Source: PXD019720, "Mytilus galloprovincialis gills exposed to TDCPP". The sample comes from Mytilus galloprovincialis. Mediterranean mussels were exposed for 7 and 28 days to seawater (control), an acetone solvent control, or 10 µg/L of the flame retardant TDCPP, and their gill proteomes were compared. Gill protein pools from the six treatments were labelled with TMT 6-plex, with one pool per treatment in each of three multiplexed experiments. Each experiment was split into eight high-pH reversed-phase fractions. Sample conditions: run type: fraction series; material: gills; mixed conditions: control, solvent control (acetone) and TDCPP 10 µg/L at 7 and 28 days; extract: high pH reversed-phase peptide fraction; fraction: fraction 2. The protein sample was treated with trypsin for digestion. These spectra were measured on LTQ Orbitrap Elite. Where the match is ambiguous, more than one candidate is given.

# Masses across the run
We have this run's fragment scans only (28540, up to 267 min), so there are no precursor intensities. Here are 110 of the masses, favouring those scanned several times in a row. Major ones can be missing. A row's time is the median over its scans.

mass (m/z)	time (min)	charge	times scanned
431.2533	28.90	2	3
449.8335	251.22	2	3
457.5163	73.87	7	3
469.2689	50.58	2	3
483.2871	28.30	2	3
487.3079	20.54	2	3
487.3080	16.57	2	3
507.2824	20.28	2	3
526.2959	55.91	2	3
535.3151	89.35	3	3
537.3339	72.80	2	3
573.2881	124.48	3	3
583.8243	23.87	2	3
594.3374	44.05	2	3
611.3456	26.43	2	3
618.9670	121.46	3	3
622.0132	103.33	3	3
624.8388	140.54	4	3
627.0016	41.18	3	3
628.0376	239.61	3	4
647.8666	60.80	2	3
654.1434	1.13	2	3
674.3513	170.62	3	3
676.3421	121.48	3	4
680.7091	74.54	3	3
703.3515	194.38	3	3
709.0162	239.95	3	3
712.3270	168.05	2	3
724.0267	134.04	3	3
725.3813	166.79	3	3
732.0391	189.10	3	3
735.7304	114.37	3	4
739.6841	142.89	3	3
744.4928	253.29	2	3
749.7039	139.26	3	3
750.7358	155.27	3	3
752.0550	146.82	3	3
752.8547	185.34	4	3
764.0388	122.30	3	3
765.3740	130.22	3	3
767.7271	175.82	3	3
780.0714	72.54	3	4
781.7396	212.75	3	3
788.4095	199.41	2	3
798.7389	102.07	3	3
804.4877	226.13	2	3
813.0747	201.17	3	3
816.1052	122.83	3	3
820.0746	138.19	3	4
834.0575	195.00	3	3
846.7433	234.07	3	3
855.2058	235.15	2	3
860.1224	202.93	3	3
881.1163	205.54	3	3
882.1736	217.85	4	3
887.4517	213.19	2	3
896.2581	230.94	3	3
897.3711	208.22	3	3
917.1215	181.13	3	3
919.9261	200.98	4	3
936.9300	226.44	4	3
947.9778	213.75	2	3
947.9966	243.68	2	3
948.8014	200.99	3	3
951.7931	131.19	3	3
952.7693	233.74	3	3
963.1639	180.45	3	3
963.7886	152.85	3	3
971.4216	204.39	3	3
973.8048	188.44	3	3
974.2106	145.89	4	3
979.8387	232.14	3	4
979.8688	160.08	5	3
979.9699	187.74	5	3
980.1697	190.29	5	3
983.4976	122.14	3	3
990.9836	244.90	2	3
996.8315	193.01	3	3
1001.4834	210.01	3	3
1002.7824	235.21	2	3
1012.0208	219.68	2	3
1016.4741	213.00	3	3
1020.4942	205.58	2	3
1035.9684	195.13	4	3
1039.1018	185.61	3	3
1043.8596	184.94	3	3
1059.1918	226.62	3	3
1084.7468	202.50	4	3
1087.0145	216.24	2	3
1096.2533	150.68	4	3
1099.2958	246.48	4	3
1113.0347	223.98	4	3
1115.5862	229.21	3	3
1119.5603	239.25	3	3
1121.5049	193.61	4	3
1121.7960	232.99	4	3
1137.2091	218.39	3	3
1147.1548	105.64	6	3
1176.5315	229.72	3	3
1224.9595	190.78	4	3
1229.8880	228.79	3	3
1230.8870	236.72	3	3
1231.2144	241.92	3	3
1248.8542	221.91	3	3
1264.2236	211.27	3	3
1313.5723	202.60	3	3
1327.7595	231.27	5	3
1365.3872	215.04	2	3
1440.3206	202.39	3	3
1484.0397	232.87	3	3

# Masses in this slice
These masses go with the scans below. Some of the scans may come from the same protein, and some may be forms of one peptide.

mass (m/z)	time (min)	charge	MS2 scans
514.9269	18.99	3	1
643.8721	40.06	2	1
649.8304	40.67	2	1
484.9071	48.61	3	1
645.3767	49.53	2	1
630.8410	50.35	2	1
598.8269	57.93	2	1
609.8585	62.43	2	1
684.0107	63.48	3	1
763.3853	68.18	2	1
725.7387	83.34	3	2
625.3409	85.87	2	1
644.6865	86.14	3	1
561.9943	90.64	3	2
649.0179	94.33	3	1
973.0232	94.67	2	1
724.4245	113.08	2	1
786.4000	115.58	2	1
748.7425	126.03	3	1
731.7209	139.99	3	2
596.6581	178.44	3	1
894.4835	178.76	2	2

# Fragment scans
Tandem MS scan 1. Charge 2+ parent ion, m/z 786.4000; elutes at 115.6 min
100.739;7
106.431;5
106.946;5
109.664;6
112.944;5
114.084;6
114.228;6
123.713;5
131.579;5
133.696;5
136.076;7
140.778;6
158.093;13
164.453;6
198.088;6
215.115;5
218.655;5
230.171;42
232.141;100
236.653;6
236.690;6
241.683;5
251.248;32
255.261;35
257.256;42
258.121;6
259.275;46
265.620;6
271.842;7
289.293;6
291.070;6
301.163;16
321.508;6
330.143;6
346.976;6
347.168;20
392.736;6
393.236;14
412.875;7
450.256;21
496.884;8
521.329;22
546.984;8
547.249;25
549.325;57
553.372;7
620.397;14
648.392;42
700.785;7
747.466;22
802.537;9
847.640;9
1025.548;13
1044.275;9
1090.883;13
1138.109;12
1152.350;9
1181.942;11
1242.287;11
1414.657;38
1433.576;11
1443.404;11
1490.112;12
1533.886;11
Putative peptide: [TMT6plex]-YGVVVYDAEN[Deamidated]GR
Est. probability: 90%
Runners-up: n/a
Protein: mannose-1-phosphate guanylyltransferase (MGAL_10B004499, A0A8B6H1F3)
Identified fragments: y2 (232.141); y3 (347.168); y5 (547.249); b1 (393.236); b2 (450.256); b3 (549.325); b4 (648.392); b5 (747.466); b7 (1025.548); y1-17 (158.093); y2-17 (215.115); y3-17 (330.143); a3 (521.329); a4 (620.397); Imm-Y (136.076); intact tag (230.171)

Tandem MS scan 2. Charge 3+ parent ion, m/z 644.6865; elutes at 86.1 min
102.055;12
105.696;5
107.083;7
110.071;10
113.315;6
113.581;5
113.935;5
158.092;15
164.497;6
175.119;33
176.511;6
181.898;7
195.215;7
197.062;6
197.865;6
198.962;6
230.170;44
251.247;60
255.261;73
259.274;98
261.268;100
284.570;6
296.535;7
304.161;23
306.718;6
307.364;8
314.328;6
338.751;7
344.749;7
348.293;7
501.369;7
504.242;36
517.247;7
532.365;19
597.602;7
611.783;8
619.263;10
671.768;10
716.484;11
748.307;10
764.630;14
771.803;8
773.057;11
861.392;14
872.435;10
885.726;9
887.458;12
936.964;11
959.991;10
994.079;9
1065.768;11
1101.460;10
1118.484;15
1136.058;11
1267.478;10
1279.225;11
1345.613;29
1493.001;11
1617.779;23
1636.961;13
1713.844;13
Putative peptide: [TMT6plex]-K[TMT6plex]VQQELEDAEER
Est. probability: 99%
Runners-up: n/a
Protein: Myosin heavy chain (MHC, Q9U0S7)
Identified fragments: y1 (175.119); y2 (304.161); y4 (504.242); y5 (619.263); y6 (748.307); y7 (861.392); y9 (1118.484); y11 (1345.613); y1-17 (158.092); y9-17 (1101.460); Imm-E (102.055); intact tag (230.170)

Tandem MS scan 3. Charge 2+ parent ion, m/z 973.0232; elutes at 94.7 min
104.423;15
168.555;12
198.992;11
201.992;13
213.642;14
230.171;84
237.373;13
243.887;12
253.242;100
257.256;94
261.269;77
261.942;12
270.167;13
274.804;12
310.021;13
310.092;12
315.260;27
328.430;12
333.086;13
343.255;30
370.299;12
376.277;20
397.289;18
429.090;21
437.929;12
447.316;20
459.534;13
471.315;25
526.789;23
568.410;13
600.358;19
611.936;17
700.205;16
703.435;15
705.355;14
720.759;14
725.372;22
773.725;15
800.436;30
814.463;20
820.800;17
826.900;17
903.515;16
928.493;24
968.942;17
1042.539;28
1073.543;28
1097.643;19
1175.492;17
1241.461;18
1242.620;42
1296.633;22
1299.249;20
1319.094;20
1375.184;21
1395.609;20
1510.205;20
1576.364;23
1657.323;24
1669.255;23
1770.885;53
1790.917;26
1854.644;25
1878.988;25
Putative peptide: [TMT6plex]-LQEAEQNAEAANAK[TMT6plex]
Est. probability: 99%
Runners-up: n/a
Protein: Myosin heavy chain (MHC, Q9U0S7)
Identified fragments: y1 (376.277); y2 (447.316); y5 (703.435); y7 (903.515); b1 (343.255); b2 (471.315); b3 (600.358); b5 (800.436); b6 (928.493); b7 (1042.539); b9 (1242.620); y6-18 (814.463); b10-17 (1296.633); a1 (315.260); intact tag (230.171)

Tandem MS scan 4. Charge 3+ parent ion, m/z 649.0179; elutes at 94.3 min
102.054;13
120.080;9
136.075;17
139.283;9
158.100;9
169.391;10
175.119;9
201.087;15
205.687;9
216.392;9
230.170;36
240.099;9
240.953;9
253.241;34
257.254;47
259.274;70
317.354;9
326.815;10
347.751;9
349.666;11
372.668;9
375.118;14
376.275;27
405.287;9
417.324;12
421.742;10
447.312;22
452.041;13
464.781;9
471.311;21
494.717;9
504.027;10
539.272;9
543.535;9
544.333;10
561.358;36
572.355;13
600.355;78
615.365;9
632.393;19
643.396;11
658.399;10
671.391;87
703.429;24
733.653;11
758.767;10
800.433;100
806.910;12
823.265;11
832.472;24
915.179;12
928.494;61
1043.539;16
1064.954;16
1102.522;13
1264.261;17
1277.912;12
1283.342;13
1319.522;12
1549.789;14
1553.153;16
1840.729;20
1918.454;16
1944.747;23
The same neutral mass as scan 3, at another charge and at about the same time. Recurring here: scan 3's b2, b3, b5, b6, y1, y2 and y5.
Putative peptide: [TMT6plex]-LQEAEQNAEAANAK[TMT6plex]
Est. probability: 99%
Runners-up: n/a
Protein: Myosin heavy chain (MHC, Q9U0S7)
Identified fragments: y1 (376.275); y2 (447.312); y3 (561.358); y4 (632.393); y5 (703.429); y6 (832.472); b2 (471.311); b3 (600.355); b4 (671.391); b5 (800.433); b6 (928.494); y3-17 (544.333); y4-17 (615.365); a3 (572.355); a4 (643.396); internal EA (201.087); Imm-E (102.054); intact tag (230.170)

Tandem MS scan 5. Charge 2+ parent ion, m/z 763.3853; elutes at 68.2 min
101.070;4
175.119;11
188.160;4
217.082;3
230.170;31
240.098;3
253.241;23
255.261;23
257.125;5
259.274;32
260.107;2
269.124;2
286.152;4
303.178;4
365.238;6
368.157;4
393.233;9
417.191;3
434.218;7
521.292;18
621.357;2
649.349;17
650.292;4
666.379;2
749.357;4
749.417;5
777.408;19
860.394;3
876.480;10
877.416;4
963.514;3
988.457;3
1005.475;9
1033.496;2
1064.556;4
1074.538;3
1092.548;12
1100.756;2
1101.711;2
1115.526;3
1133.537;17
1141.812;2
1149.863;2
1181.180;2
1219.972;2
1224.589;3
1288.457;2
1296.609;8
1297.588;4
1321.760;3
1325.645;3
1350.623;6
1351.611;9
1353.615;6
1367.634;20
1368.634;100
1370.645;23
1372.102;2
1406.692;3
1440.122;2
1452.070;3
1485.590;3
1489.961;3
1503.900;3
Putative peptide: [TMT6plex]-YQQQVSEMQR
Est. probability: 99%
Runners-up: n/a
Protein: Myosin heavy chain (MHC, Q9U0S7)
Identified fragments: y1 (175.119); y2 (303.178); y3 (434.218); y5 (650.292); y6 (749.357); y7 (877.416); y8 (1005.475); y9 (1133.537); b1 (393.233); b2 (521.292); b3 (649.349); b4 (777.408); b5 (876.480); b6 (963.514); b7 (1092.548); y2-17 (286.152); y3-17 (417.191); y7-17 (860.394); y8-17 (988.457); y9-18 (1115.526); b7-18 (1074.538); a1 (365.238); a3 (621.357); a4 (749.417); a7 (1064.556); Imm-Q (101.070); intact tag (230.170)

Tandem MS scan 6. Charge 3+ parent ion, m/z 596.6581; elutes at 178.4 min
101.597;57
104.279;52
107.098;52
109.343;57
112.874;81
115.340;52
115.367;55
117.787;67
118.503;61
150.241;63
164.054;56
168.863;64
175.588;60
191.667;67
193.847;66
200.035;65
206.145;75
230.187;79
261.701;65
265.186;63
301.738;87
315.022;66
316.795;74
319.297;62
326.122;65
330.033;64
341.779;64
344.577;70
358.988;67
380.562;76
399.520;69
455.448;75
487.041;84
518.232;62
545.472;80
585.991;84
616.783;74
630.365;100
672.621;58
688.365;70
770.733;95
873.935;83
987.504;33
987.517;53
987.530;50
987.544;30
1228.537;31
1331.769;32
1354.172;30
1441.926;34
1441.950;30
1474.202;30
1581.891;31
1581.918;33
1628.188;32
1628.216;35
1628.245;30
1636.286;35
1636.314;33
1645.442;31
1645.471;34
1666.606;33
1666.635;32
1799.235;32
Putative peptide: [TMT6plex]-LTGELEDLGIDVER
Est. probability: 60%
Runners-up: n/a
Protein: Myosin heavy chain (MHC, Q9U0S7), if the peptide is right
Identified fragments: y6 (688.365); b4 (630.365); b7 (987.517)

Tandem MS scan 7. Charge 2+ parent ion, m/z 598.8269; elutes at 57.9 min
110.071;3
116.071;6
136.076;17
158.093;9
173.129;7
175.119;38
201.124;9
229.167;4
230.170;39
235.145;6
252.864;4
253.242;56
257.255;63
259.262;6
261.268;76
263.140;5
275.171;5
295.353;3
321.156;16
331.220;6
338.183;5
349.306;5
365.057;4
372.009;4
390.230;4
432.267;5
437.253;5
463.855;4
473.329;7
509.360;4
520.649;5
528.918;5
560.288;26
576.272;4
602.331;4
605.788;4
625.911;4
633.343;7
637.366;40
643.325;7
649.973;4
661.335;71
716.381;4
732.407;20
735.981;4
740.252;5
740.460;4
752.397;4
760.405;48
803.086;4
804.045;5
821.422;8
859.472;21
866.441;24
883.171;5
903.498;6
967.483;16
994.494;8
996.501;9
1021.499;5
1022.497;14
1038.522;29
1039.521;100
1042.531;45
Putative peptide: [TMT6plex]-TGGDTVVYR
Est. probability: 99%
Runners-up: n/a
Protein: Endoplasmic reticulum resident protein 44 (MGAL_10B003642, A0A8B6H228)
Identified fragments: y1 (175.119); y2 (338.183); y3 (437.253); y5 (637.366); y6 (752.397); y8 (866.441); b1 (331.220); b4 (560.288); b5 (661.335); b6 (760.405); b7 (859.472); y1-17 (158.093); y2-17 (321.156); b5-18 (643.325); a5 (633.343); a6 (732.407); Imm-Y (136.076); intact tag (230.170)

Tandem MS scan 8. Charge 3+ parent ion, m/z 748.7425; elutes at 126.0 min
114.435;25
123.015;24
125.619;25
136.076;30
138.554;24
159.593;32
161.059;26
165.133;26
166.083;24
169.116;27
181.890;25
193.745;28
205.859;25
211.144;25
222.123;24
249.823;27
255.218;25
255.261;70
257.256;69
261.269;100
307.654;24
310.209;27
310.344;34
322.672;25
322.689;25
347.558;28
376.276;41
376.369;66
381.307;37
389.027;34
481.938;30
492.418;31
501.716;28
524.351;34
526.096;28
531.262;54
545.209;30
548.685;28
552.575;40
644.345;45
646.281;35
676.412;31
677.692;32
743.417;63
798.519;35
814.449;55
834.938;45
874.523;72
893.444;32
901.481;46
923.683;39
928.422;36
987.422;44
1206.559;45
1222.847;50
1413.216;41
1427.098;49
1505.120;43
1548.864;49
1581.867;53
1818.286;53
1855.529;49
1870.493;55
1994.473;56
Putative peptide: [TMT6plex]-EGDIVASPESGVGLEQAK[TMT6plex]
Est. probability: 90%
Runners-up: n/a
Protein: protein kinase C (MGAL_10B001496, A0A8B6GB29)
Identified fragments: y1 (376.276); y6 (874.523); b3 (531.262); b4 (644.345); b5 (743.417); b6 (814.449); b7 (901.481)

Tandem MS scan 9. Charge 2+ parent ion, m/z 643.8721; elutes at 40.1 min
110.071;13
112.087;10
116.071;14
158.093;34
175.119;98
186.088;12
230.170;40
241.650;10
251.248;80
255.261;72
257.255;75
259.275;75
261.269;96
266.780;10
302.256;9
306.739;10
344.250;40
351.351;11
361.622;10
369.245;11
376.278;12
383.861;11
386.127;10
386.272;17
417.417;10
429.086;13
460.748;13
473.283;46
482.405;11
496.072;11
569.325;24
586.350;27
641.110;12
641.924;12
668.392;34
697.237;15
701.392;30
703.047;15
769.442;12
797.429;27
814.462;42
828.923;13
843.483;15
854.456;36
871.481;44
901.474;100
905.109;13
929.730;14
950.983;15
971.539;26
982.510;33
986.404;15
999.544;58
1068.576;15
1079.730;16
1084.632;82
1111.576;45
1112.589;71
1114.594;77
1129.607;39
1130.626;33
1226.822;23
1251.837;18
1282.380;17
Putative peptide: [TMT6plex]-RAEVEGQLR
Est. probability: 98%
Runners-up: n/a
Protein: Rootletin (MGAL_10B000947, A0A8B6DRF6)
Identified fragments: y1 (175.119); y4 (473.283); y6 (701.392); y8 (901.474); b1 (386.272); b3 (586.350); b5 (814.462); b6 (871.481); b7 (999.544); y1-17 (158.093); b3-17 (569.325); b4-17 (668.392); b5-17 (797.429); b6-17 (854.456); b7-17 (982.510); a6 (843.483); Imm-R-17 (112.087); intact tag (230.170)

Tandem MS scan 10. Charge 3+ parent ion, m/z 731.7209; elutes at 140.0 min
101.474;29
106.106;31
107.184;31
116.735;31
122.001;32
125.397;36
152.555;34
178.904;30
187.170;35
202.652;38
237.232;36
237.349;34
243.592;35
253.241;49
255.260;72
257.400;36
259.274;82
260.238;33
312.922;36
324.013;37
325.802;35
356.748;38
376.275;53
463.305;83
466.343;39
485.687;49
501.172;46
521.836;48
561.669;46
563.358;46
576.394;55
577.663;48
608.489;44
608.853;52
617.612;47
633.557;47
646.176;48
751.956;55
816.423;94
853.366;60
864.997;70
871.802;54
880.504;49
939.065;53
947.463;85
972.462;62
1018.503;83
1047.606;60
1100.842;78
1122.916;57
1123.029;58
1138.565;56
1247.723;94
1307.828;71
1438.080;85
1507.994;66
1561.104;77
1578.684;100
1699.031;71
Putative peptide: [TMT6plex]-TLQDEMAQQDDIISK[TMT6plex]
Est. probability: 99%
Runners-up: n/a
Protein: Myosin heavy chain (MHC, Q9U0S7)
Identified fragments: y1 (376.275); y2 (463.305); y3 (576.394); y7 (1047.606); b5 (816.423); b6 (947.463); b7 (1018.503)

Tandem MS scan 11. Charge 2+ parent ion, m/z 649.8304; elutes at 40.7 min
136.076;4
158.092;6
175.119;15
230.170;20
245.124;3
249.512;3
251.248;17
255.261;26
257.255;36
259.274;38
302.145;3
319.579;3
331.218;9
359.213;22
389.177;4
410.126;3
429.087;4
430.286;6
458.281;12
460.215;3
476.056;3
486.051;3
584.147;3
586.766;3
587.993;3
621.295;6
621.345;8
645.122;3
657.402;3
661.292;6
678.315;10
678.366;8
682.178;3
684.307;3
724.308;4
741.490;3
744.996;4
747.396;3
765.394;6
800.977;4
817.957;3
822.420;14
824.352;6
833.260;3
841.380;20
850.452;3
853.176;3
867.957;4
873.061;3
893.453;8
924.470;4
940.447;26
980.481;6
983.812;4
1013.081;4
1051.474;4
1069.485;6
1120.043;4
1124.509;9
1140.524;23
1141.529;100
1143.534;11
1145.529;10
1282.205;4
Putative peptide: [TMT6plex]-EVYGSGASGSR
Est. probability: 99%
Runners-up: n/a
Protein: SEA domain-containing protein (MGAL_10B071488, A0A8B6EPR1)
Identified fragments: y1 (175.119); y7 (621.295); y8 (678.315); y9 (841.380); y10 (940.447); b1 (359.213); b2 (458.281); b3 (621.345); b4 (678.366); b5 (765.394); b6 (822.420); b7 (893.453); b8 (980.481); y1-17 (158.092); y2-17 (245.124); y3-17 (302.145); y4-17 (389.177); y5-17 (460.215); y8-17 (661.292); y9-17 (824.352); a1 (331.218); a2 (430.286); Imm-Y (136.076); intact tag (230.170)

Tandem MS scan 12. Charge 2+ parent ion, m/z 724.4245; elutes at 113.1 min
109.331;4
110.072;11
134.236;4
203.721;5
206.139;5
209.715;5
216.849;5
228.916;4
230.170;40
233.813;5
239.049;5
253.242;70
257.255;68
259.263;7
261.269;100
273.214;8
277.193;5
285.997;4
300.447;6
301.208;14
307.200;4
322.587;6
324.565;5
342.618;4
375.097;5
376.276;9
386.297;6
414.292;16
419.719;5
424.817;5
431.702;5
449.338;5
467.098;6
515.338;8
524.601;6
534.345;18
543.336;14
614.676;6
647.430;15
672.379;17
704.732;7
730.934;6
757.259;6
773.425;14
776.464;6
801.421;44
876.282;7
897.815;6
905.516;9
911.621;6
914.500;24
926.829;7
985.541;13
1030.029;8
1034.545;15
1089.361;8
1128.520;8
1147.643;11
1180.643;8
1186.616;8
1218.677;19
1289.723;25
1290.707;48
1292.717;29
Putative peptide: [TMT6plex]-ALEEEIASK[TMT6plex]
Est. probability: 99%
Runners-up: n/a
Protein: Ras GTPase-activating-like protein IQGAP1 (MGAL_10B071058, A0A8B6EJ05)
Identified fragments: y1 (376.276); y3 (534.345); y4 (647.430); y6 (905.516); y8 (1147.643); b1 (301.208); b2 (414.292); b3 (543.336); b4 (672.379); b5 (801.421); b6 (914.500); b7 (985.541); a1 (273.214); a2 (386.297); a3 (515.338); a5 (773.425); intact tag (230.170)

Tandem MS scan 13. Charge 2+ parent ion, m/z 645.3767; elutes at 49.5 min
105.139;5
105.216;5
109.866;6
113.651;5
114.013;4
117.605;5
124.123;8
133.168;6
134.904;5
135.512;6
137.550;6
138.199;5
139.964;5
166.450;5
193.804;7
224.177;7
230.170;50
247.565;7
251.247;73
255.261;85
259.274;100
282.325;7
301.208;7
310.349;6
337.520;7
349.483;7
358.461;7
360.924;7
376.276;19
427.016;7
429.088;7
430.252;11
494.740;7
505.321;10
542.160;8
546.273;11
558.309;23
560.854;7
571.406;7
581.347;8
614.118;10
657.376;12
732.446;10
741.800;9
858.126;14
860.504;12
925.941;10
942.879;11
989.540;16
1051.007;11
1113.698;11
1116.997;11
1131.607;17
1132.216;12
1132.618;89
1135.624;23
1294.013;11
Putative peptide: [TMT6plex]-AEQVQEK[TMT6plex]
Est. probability: 80%
Runners-up: n/a
Protein: C2 domain-containing protein 3 (MGAL_10B066341, A0A8B6EWY9), if the peptide is right
Identified fragments: y1 (376.276); y2 (505.321); y4 (732.446); y5 (860.504); y6 (989.540); b1 (301.208); b2 (430.252); b3 (558.309); b4 (657.376); intact tag (230.170)

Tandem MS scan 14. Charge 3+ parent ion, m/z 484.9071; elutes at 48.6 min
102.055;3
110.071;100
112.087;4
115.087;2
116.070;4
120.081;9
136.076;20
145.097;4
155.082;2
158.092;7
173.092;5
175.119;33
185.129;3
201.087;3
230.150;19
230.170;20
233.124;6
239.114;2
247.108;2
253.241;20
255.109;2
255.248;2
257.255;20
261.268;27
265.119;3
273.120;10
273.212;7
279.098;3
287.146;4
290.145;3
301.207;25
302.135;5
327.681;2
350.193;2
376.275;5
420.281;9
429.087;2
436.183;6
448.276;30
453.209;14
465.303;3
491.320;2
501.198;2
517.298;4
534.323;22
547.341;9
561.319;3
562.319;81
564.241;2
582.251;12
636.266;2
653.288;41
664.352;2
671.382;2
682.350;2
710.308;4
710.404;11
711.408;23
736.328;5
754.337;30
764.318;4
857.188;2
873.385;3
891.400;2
Putative peptide: [TMT6plex]-AFNHTAEYDR
Est. probability: 99%
Runners-up: n/a
Protein: Phosphoribosylaminoimidazolecarboxamide formyltransferase / IMP cyclohydrolase (MGAL_10B016026, A0A8B6E7X0)
Identified fragments: y1 (175.119); y2 (290.145); y3 (453.209); y4 (582.251); y5 (653.288); y6 (754.337); y7 (891.400); b1 (301.207); b2 (448.276); b3 (562.319); b4(2+) (350.193); y1-17 (158.092); y2-17 (273.120); y3-17 (436.183); y4-18 (564.241); y5-17 (636.266); y6-18 (736.328); y7-18 (873.385); b4-17 (682.350); a1 (273.212); a2 (420.281); a3 (534.323); internal TA-28 (145.097); internal TA-18 (155.082); internal TA (173.092); internal AE (201.087); internal HT (239.114); internal YD (279.098); internal TAE (302.135); Imm-E (102.055); Imm-H (110.071); Imm-R-17 (112.087); Imm-F (120.081); Imm-Y (136.076); intact tag (230.170)

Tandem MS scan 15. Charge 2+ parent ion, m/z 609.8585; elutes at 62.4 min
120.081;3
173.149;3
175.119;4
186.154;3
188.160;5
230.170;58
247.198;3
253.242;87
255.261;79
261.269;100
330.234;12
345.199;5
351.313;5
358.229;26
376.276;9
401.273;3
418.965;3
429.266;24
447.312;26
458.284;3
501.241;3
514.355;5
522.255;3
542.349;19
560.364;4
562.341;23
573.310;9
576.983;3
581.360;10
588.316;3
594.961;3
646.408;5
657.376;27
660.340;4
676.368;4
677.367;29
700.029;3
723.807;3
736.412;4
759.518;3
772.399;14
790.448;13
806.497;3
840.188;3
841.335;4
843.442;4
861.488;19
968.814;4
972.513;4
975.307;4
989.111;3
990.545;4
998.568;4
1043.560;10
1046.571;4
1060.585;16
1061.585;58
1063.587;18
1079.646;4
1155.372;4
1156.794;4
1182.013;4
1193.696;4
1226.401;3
Putative peptide: [TMT6plex]-QALN[Deamidated]DAK[TMT6plex]
Est. probability: 99%
Runners-up: n/a
Protein: Rootletin (MGAL_10B000947, A0A8B6DRF6)
Identified fragments: y1 (376.276); y2 (447.312); y3 (562.341); y4 (677.367); y5 (790.448); y6 (861.488); b1 (358.229); b2 (429.266); b3 (542.349); b4 (657.376); b5 (772.399); b6 (843.442); y4-17 (660.340); a1 (330.234); a2 (401.273); a3 (514.355); intact tag (230.170)

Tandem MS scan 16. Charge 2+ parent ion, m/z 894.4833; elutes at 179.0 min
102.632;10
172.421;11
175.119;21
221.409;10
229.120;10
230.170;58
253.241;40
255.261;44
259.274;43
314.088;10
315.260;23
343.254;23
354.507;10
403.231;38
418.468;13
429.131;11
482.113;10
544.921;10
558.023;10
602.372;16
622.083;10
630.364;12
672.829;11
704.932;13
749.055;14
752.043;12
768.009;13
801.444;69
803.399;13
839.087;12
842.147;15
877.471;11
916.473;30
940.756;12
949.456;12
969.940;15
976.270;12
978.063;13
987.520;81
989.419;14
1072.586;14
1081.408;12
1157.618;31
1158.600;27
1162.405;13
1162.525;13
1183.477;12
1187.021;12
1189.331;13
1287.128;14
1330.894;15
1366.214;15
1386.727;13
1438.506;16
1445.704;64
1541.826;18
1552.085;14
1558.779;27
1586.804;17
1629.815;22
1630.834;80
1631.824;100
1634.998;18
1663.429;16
Putative peptide: [TMT6plex]-LTGELEDLGIDVER
Est. probability: 99%
Runners-up: n/a
Protein: Myosin heavy chain (MHC, Q9U0S7)
Identified fragments: y1 (175.119); y3 (403.231); y7 (801.444); y8 (916.473); y10 (1158.600); y12(2+) (672.829); y13 (1445.704); b1 (343.254); b4 (630.364); b7 (987.520); b9 (1157.618); a1 (315.260); a4 (602.372); intact tag (230.170)

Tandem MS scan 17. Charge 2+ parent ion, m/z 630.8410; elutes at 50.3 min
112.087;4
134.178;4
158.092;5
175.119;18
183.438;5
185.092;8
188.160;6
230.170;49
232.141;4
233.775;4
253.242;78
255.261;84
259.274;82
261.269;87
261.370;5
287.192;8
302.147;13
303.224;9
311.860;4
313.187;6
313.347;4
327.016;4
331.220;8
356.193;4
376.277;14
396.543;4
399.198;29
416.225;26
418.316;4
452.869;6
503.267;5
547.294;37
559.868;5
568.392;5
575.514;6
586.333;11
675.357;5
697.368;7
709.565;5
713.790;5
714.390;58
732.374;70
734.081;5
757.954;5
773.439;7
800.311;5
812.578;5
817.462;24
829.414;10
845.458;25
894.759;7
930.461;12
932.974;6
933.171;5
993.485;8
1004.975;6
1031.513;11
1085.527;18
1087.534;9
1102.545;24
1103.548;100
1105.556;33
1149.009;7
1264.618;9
Putative peptide: [TMT6plex]-TTDQGIPSGR
Est. probability: 99%
Runners-up: n/a
Protein: Androglobin (MGAL_10B065436, A0A8B6EPP0)
Identified fragments: y1 (175.119); y2 (232.141); y4 (416.225); y6 (586.333); y7 (714.390); y8 (829.414); y9 (930.461); b1 (331.220); b3 (547.294); b4 (675.357); b5 (732.374); b6 (845.458); y1-17 (158.092); y3-17 (302.147); y4-17 (399.198); y7-17 (697.368); a1 (303.224); a6 (817.462); Imm-R-17 (112.087); intact tag (230.170)

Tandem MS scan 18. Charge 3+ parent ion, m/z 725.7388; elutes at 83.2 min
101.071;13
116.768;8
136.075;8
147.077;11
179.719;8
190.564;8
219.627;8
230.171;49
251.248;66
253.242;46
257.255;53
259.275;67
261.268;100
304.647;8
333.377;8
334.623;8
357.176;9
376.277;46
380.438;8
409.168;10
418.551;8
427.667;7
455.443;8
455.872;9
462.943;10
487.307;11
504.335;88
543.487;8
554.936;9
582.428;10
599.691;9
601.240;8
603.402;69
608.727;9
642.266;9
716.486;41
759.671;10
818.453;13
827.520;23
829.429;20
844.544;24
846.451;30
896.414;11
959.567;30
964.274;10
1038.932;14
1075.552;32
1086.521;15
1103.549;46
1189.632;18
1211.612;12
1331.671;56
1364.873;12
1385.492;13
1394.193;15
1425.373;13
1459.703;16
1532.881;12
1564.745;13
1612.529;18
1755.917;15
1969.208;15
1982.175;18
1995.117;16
Putative peptide: [TMT6plex]-RTETEQELN[Deamidated]QIVQK[TMT6plex]
Est. probability: 99%
Runners-up: n/a
Protein: Rootletin (MGAL_10B000947, A0A8B6DRF6)
Identified fragments: y1 (376.277); y2 (504.335); y3 (603.402); y4 (716.486); y5 (844.544); y6 (959.567); b5 (846.451); b7 (1103.549); b9 (1331.671); b10 (1459.703); y2-17 (487.307); y5-17 (827.520); b5-17 (829.429); b7-17 (1086.521); a5 (818.453); a7 (1075.552); internal LN[Deamidated]Q (357.176); Imm-Q (101.071); intact tag (230.171)

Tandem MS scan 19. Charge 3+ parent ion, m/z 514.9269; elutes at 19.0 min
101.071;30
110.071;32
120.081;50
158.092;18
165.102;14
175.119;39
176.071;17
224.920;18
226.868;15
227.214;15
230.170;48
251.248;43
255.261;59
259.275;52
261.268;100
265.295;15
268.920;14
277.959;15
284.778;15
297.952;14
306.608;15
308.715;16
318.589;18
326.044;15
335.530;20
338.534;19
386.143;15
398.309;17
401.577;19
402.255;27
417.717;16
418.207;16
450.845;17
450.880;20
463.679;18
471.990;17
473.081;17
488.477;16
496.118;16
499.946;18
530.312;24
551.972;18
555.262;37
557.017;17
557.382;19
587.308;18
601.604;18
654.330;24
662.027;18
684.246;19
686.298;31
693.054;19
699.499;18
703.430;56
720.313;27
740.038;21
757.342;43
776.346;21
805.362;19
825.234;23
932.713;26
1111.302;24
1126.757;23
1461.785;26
Putative peptide: [TMT6plex]-ATQQQAMHNER
Est. probability: 99%
Runners-up: n/a
Protein: Bifunctional polynucleotide phosphatase/kinase (MGAL_10B054459, A0A8B6GGS8)
Identified fragments: y1 (175.119); y3 (418.207); y4 (555.262); y5 (686.298); y6 (757.342); b2 (402.255); b3 (530.312); y1-17 (158.092); Imm-Q (101.071); Imm-H (110.071); intact tag (230.170)

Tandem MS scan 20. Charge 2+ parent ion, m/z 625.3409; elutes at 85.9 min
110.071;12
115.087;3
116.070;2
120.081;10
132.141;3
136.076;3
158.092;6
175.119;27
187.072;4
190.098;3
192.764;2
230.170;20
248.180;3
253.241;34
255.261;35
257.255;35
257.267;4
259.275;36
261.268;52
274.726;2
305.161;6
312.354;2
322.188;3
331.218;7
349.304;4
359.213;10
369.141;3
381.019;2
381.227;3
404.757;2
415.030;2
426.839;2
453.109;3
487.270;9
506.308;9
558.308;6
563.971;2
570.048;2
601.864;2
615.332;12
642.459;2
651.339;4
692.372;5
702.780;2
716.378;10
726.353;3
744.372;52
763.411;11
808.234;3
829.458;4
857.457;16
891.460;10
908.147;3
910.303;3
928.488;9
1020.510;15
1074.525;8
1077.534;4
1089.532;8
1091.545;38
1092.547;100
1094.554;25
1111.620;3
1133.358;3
Putative peptide: [TMT6plex]-EQAGEIAFR
Est. probability: 99%
Runners-up: n/a
Protein: Rho GTPase-activating protein 8 (MGAL_10B034642, A0A8B6DT77)
Identified fragments: y1 (175.119); y2 (322.188); y4 (506.308); y6 (692.372); y7 (763.411); y8 (891.460); b1 (359.213); b2 (487.270); b3 (558.308); b4 (615.332); b5 (744.372); b6 (857.457); b7 (928.488); y1-17 (158.092); y2-17 (305.161); a1 (331.218); a5 (716.378); a6 (829.458); Imm-F (120.081); intact tag (230.170)

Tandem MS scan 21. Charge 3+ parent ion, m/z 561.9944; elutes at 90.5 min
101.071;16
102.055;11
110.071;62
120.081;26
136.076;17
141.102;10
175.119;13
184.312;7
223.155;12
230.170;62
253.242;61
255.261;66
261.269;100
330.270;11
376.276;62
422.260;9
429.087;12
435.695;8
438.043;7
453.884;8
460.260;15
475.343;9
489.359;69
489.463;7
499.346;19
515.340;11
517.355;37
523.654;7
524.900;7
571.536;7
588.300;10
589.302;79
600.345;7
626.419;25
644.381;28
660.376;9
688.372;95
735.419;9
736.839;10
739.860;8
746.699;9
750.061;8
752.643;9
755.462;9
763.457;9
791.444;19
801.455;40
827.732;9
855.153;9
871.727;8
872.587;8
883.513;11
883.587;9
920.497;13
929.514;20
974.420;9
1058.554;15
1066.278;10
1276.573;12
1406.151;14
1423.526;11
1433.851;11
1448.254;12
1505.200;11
Putative peptide: [TMT6plex]-ETEVLQEHIK[TMT6plex]
Est. probability: 99%
Runners-up: n/a
Protein: Tripartite motif-containing protein 33 (MGAL_10B076463, A0A8B6HN98)
Identified fragments: y1 (376.276); y2 (489.359); y3 (626.419); y4 (755.462); y5 (883.513); b2 (460.260); b3 (589.302); b4 (688.372); b5 (801.455); b6 (929.514); b7 (1058.554); a4 (660.376); Imm-Q (101.071); Imm-E (102.055); Imm-H (110.071); intact tag (230.170)

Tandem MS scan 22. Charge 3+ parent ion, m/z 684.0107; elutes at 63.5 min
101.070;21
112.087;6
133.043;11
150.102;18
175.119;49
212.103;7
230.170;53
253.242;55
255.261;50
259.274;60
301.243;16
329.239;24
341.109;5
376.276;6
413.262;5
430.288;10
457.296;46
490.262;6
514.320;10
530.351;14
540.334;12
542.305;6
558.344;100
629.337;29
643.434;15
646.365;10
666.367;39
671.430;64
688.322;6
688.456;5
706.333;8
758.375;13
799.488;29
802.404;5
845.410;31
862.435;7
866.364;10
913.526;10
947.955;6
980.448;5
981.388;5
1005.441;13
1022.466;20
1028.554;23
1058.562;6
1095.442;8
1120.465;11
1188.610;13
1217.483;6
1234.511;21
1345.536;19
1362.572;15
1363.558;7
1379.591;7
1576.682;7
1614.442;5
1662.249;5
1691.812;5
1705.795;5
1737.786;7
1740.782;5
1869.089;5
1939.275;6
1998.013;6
Putative peptide: [TMT6plex]-VQTLQNDC[Carbamidomethyl]SESEVRR
Est. probability: 99%
Runners-up: n/a
Protein: Rootletin (MGAL_10B000947, A0A8B6DRF6)
Identified fragments: y1 (175.119); y3 (430.288); y5 (646.365); y7 (862.435); y8 (1022.466); y11 (1379.591); b1 (329.239); b2 (457.296); b3 (558.344); b4 (671.430); b5 (799.488); b6 (913.526); b7 (1028.554); y3-17 (413.262); y4-17 (542.305); y5-17 (629.337); y6-17 (758.375); y7-17 (845.410); y8-17 (1005.441); y9-17 (1120.465); y10-17 (1234.511); y11-17 (1362.572); b3-18 (540.334); a1 (301.243); a3 (530.351); a4 (643.434); Imm-Q (101.070); Imm-R-17 (112.087); Imm-C(cam) (133.043); intact tag (230.170)

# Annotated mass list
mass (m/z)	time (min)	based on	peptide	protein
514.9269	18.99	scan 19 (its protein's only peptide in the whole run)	[TMT6plex]-ATQQQAMHNER	Bifunctional polynucleotide phosphatase/kinase (A0A8B6GGS8) (rests on one peptide)
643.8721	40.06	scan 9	[TMT6plex]-RAEVEGQLR	Rootletin (A0A8B6DRF6)
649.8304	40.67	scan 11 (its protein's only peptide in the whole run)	[TMT6plex]-EVYGSGASGSR	SEA domain-containing protein (A0A8B6EPR1) (rests on one peptide)
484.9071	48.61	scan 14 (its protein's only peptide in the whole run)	[TMT6plex]-AFNHTAEYDR	Phosphoribosylaminoimidazolecarboxamide formyltransferase / IMP cyclohydrolase (A0A8B6E7X0) (rests on one peptide)
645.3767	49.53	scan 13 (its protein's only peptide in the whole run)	[TMT6plex]-AEQVQEK[TMT6plex] (uncertain)	C2 domain-containing protein 3 (A0A8B6EWY9), if the peptide is right (rests on one peptide)
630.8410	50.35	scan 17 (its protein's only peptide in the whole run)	[TMT6plex]-TTDQGIPSGR	Androglobin (A0A8B6EPP0) (rests on one peptide)
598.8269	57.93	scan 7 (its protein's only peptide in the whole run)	[TMT6plex]-TGGDTVVYR	Endoplasmic reticulum resident protein 44 (A0A8B6H228) (rests on one peptide)
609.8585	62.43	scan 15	[TMT6plex]-QALN[Deamidated]DAK[TMT6plex]	Rootletin (A0A8B6DRF6)
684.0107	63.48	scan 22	[TMT6plex]-VQTLQNDC[Carbamidomethyl]SESEVRR	Rootletin (A0A8B6DRF6)
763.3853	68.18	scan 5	[TMT6plex]-YQQQVSEMQR	MHC
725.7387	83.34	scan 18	[TMT6plex]-RTETEQELN[Deamidated]QIVQK[TMT6plex]	Rootletin (A0A8B6DRF6)
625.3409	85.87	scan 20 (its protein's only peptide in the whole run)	[TMT6plex]-EQAGEIAFR	Rho GTPase-activating protein 8 (A0A8B6DT77) (rests on one peptide)
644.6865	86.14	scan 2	[TMT6plex]-K[TMT6plex]VQQELEDAEER	MHC
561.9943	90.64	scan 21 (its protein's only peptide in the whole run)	[TMT6plex]-ETEVLQEHIK[TMT6plex]	Tripartite motif-containing protein 33 (A0A8B6HN98) (rests on one peptide)
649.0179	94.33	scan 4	[TMT6plex]-LQEAEQNAEAANAK[TMT6plex]	MHC
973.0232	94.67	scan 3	[TMT6plex]-LQEAEQNAEAANAK[TMT6plex]	MHC
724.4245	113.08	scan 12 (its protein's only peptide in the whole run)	[TMT6plex]-ALEEEIASK[TMT6plex]	Ras GTPase-activating-like protein IQGAP1 (A0A8B6EJ05) (rests on one peptide)
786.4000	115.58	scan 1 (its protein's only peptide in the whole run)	[TMT6plex]-YGVVVYDAEN[Deamidated]GR	mannose-1-phosphate guanylyltransferase (A0A8B6H1F3) (rests on one peptide)
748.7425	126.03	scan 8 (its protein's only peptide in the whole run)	[TMT6plex]-EGDIVASPESGVGLEQAK[TMT6plex]	protein kinase C (A0A8B6GB29) (rests on one peptide)
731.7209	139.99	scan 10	[TMT6plex]-TLQDEMAQQDDIISK[TMT6plex]	MHC
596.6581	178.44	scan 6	[TMT6plex]-LTGELEDLGIDVER (uncertain)	MHC, if the peptide is right
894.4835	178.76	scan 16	[TMT6plex]-LTGELEDLGIDVER	MHC

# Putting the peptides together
- Scans 2, 3, 4, 5, 10 and 16: 5 peptides of Myosin heavy chain (MHC, Q9U0S7). These scans cover residues 741-755, 1161-1174, 1185-1198, 1410-1419 and 1662-1673 of its 1705 residues. Scan 6 may belong here too.
- Scans 9, 15, 18 and 22: 4 peptides of Rootletin (MGAL_10B000947, A0A8B6DRF6). These scans cover residues 104-110, 120-142 and 151-164 of its 210 residues.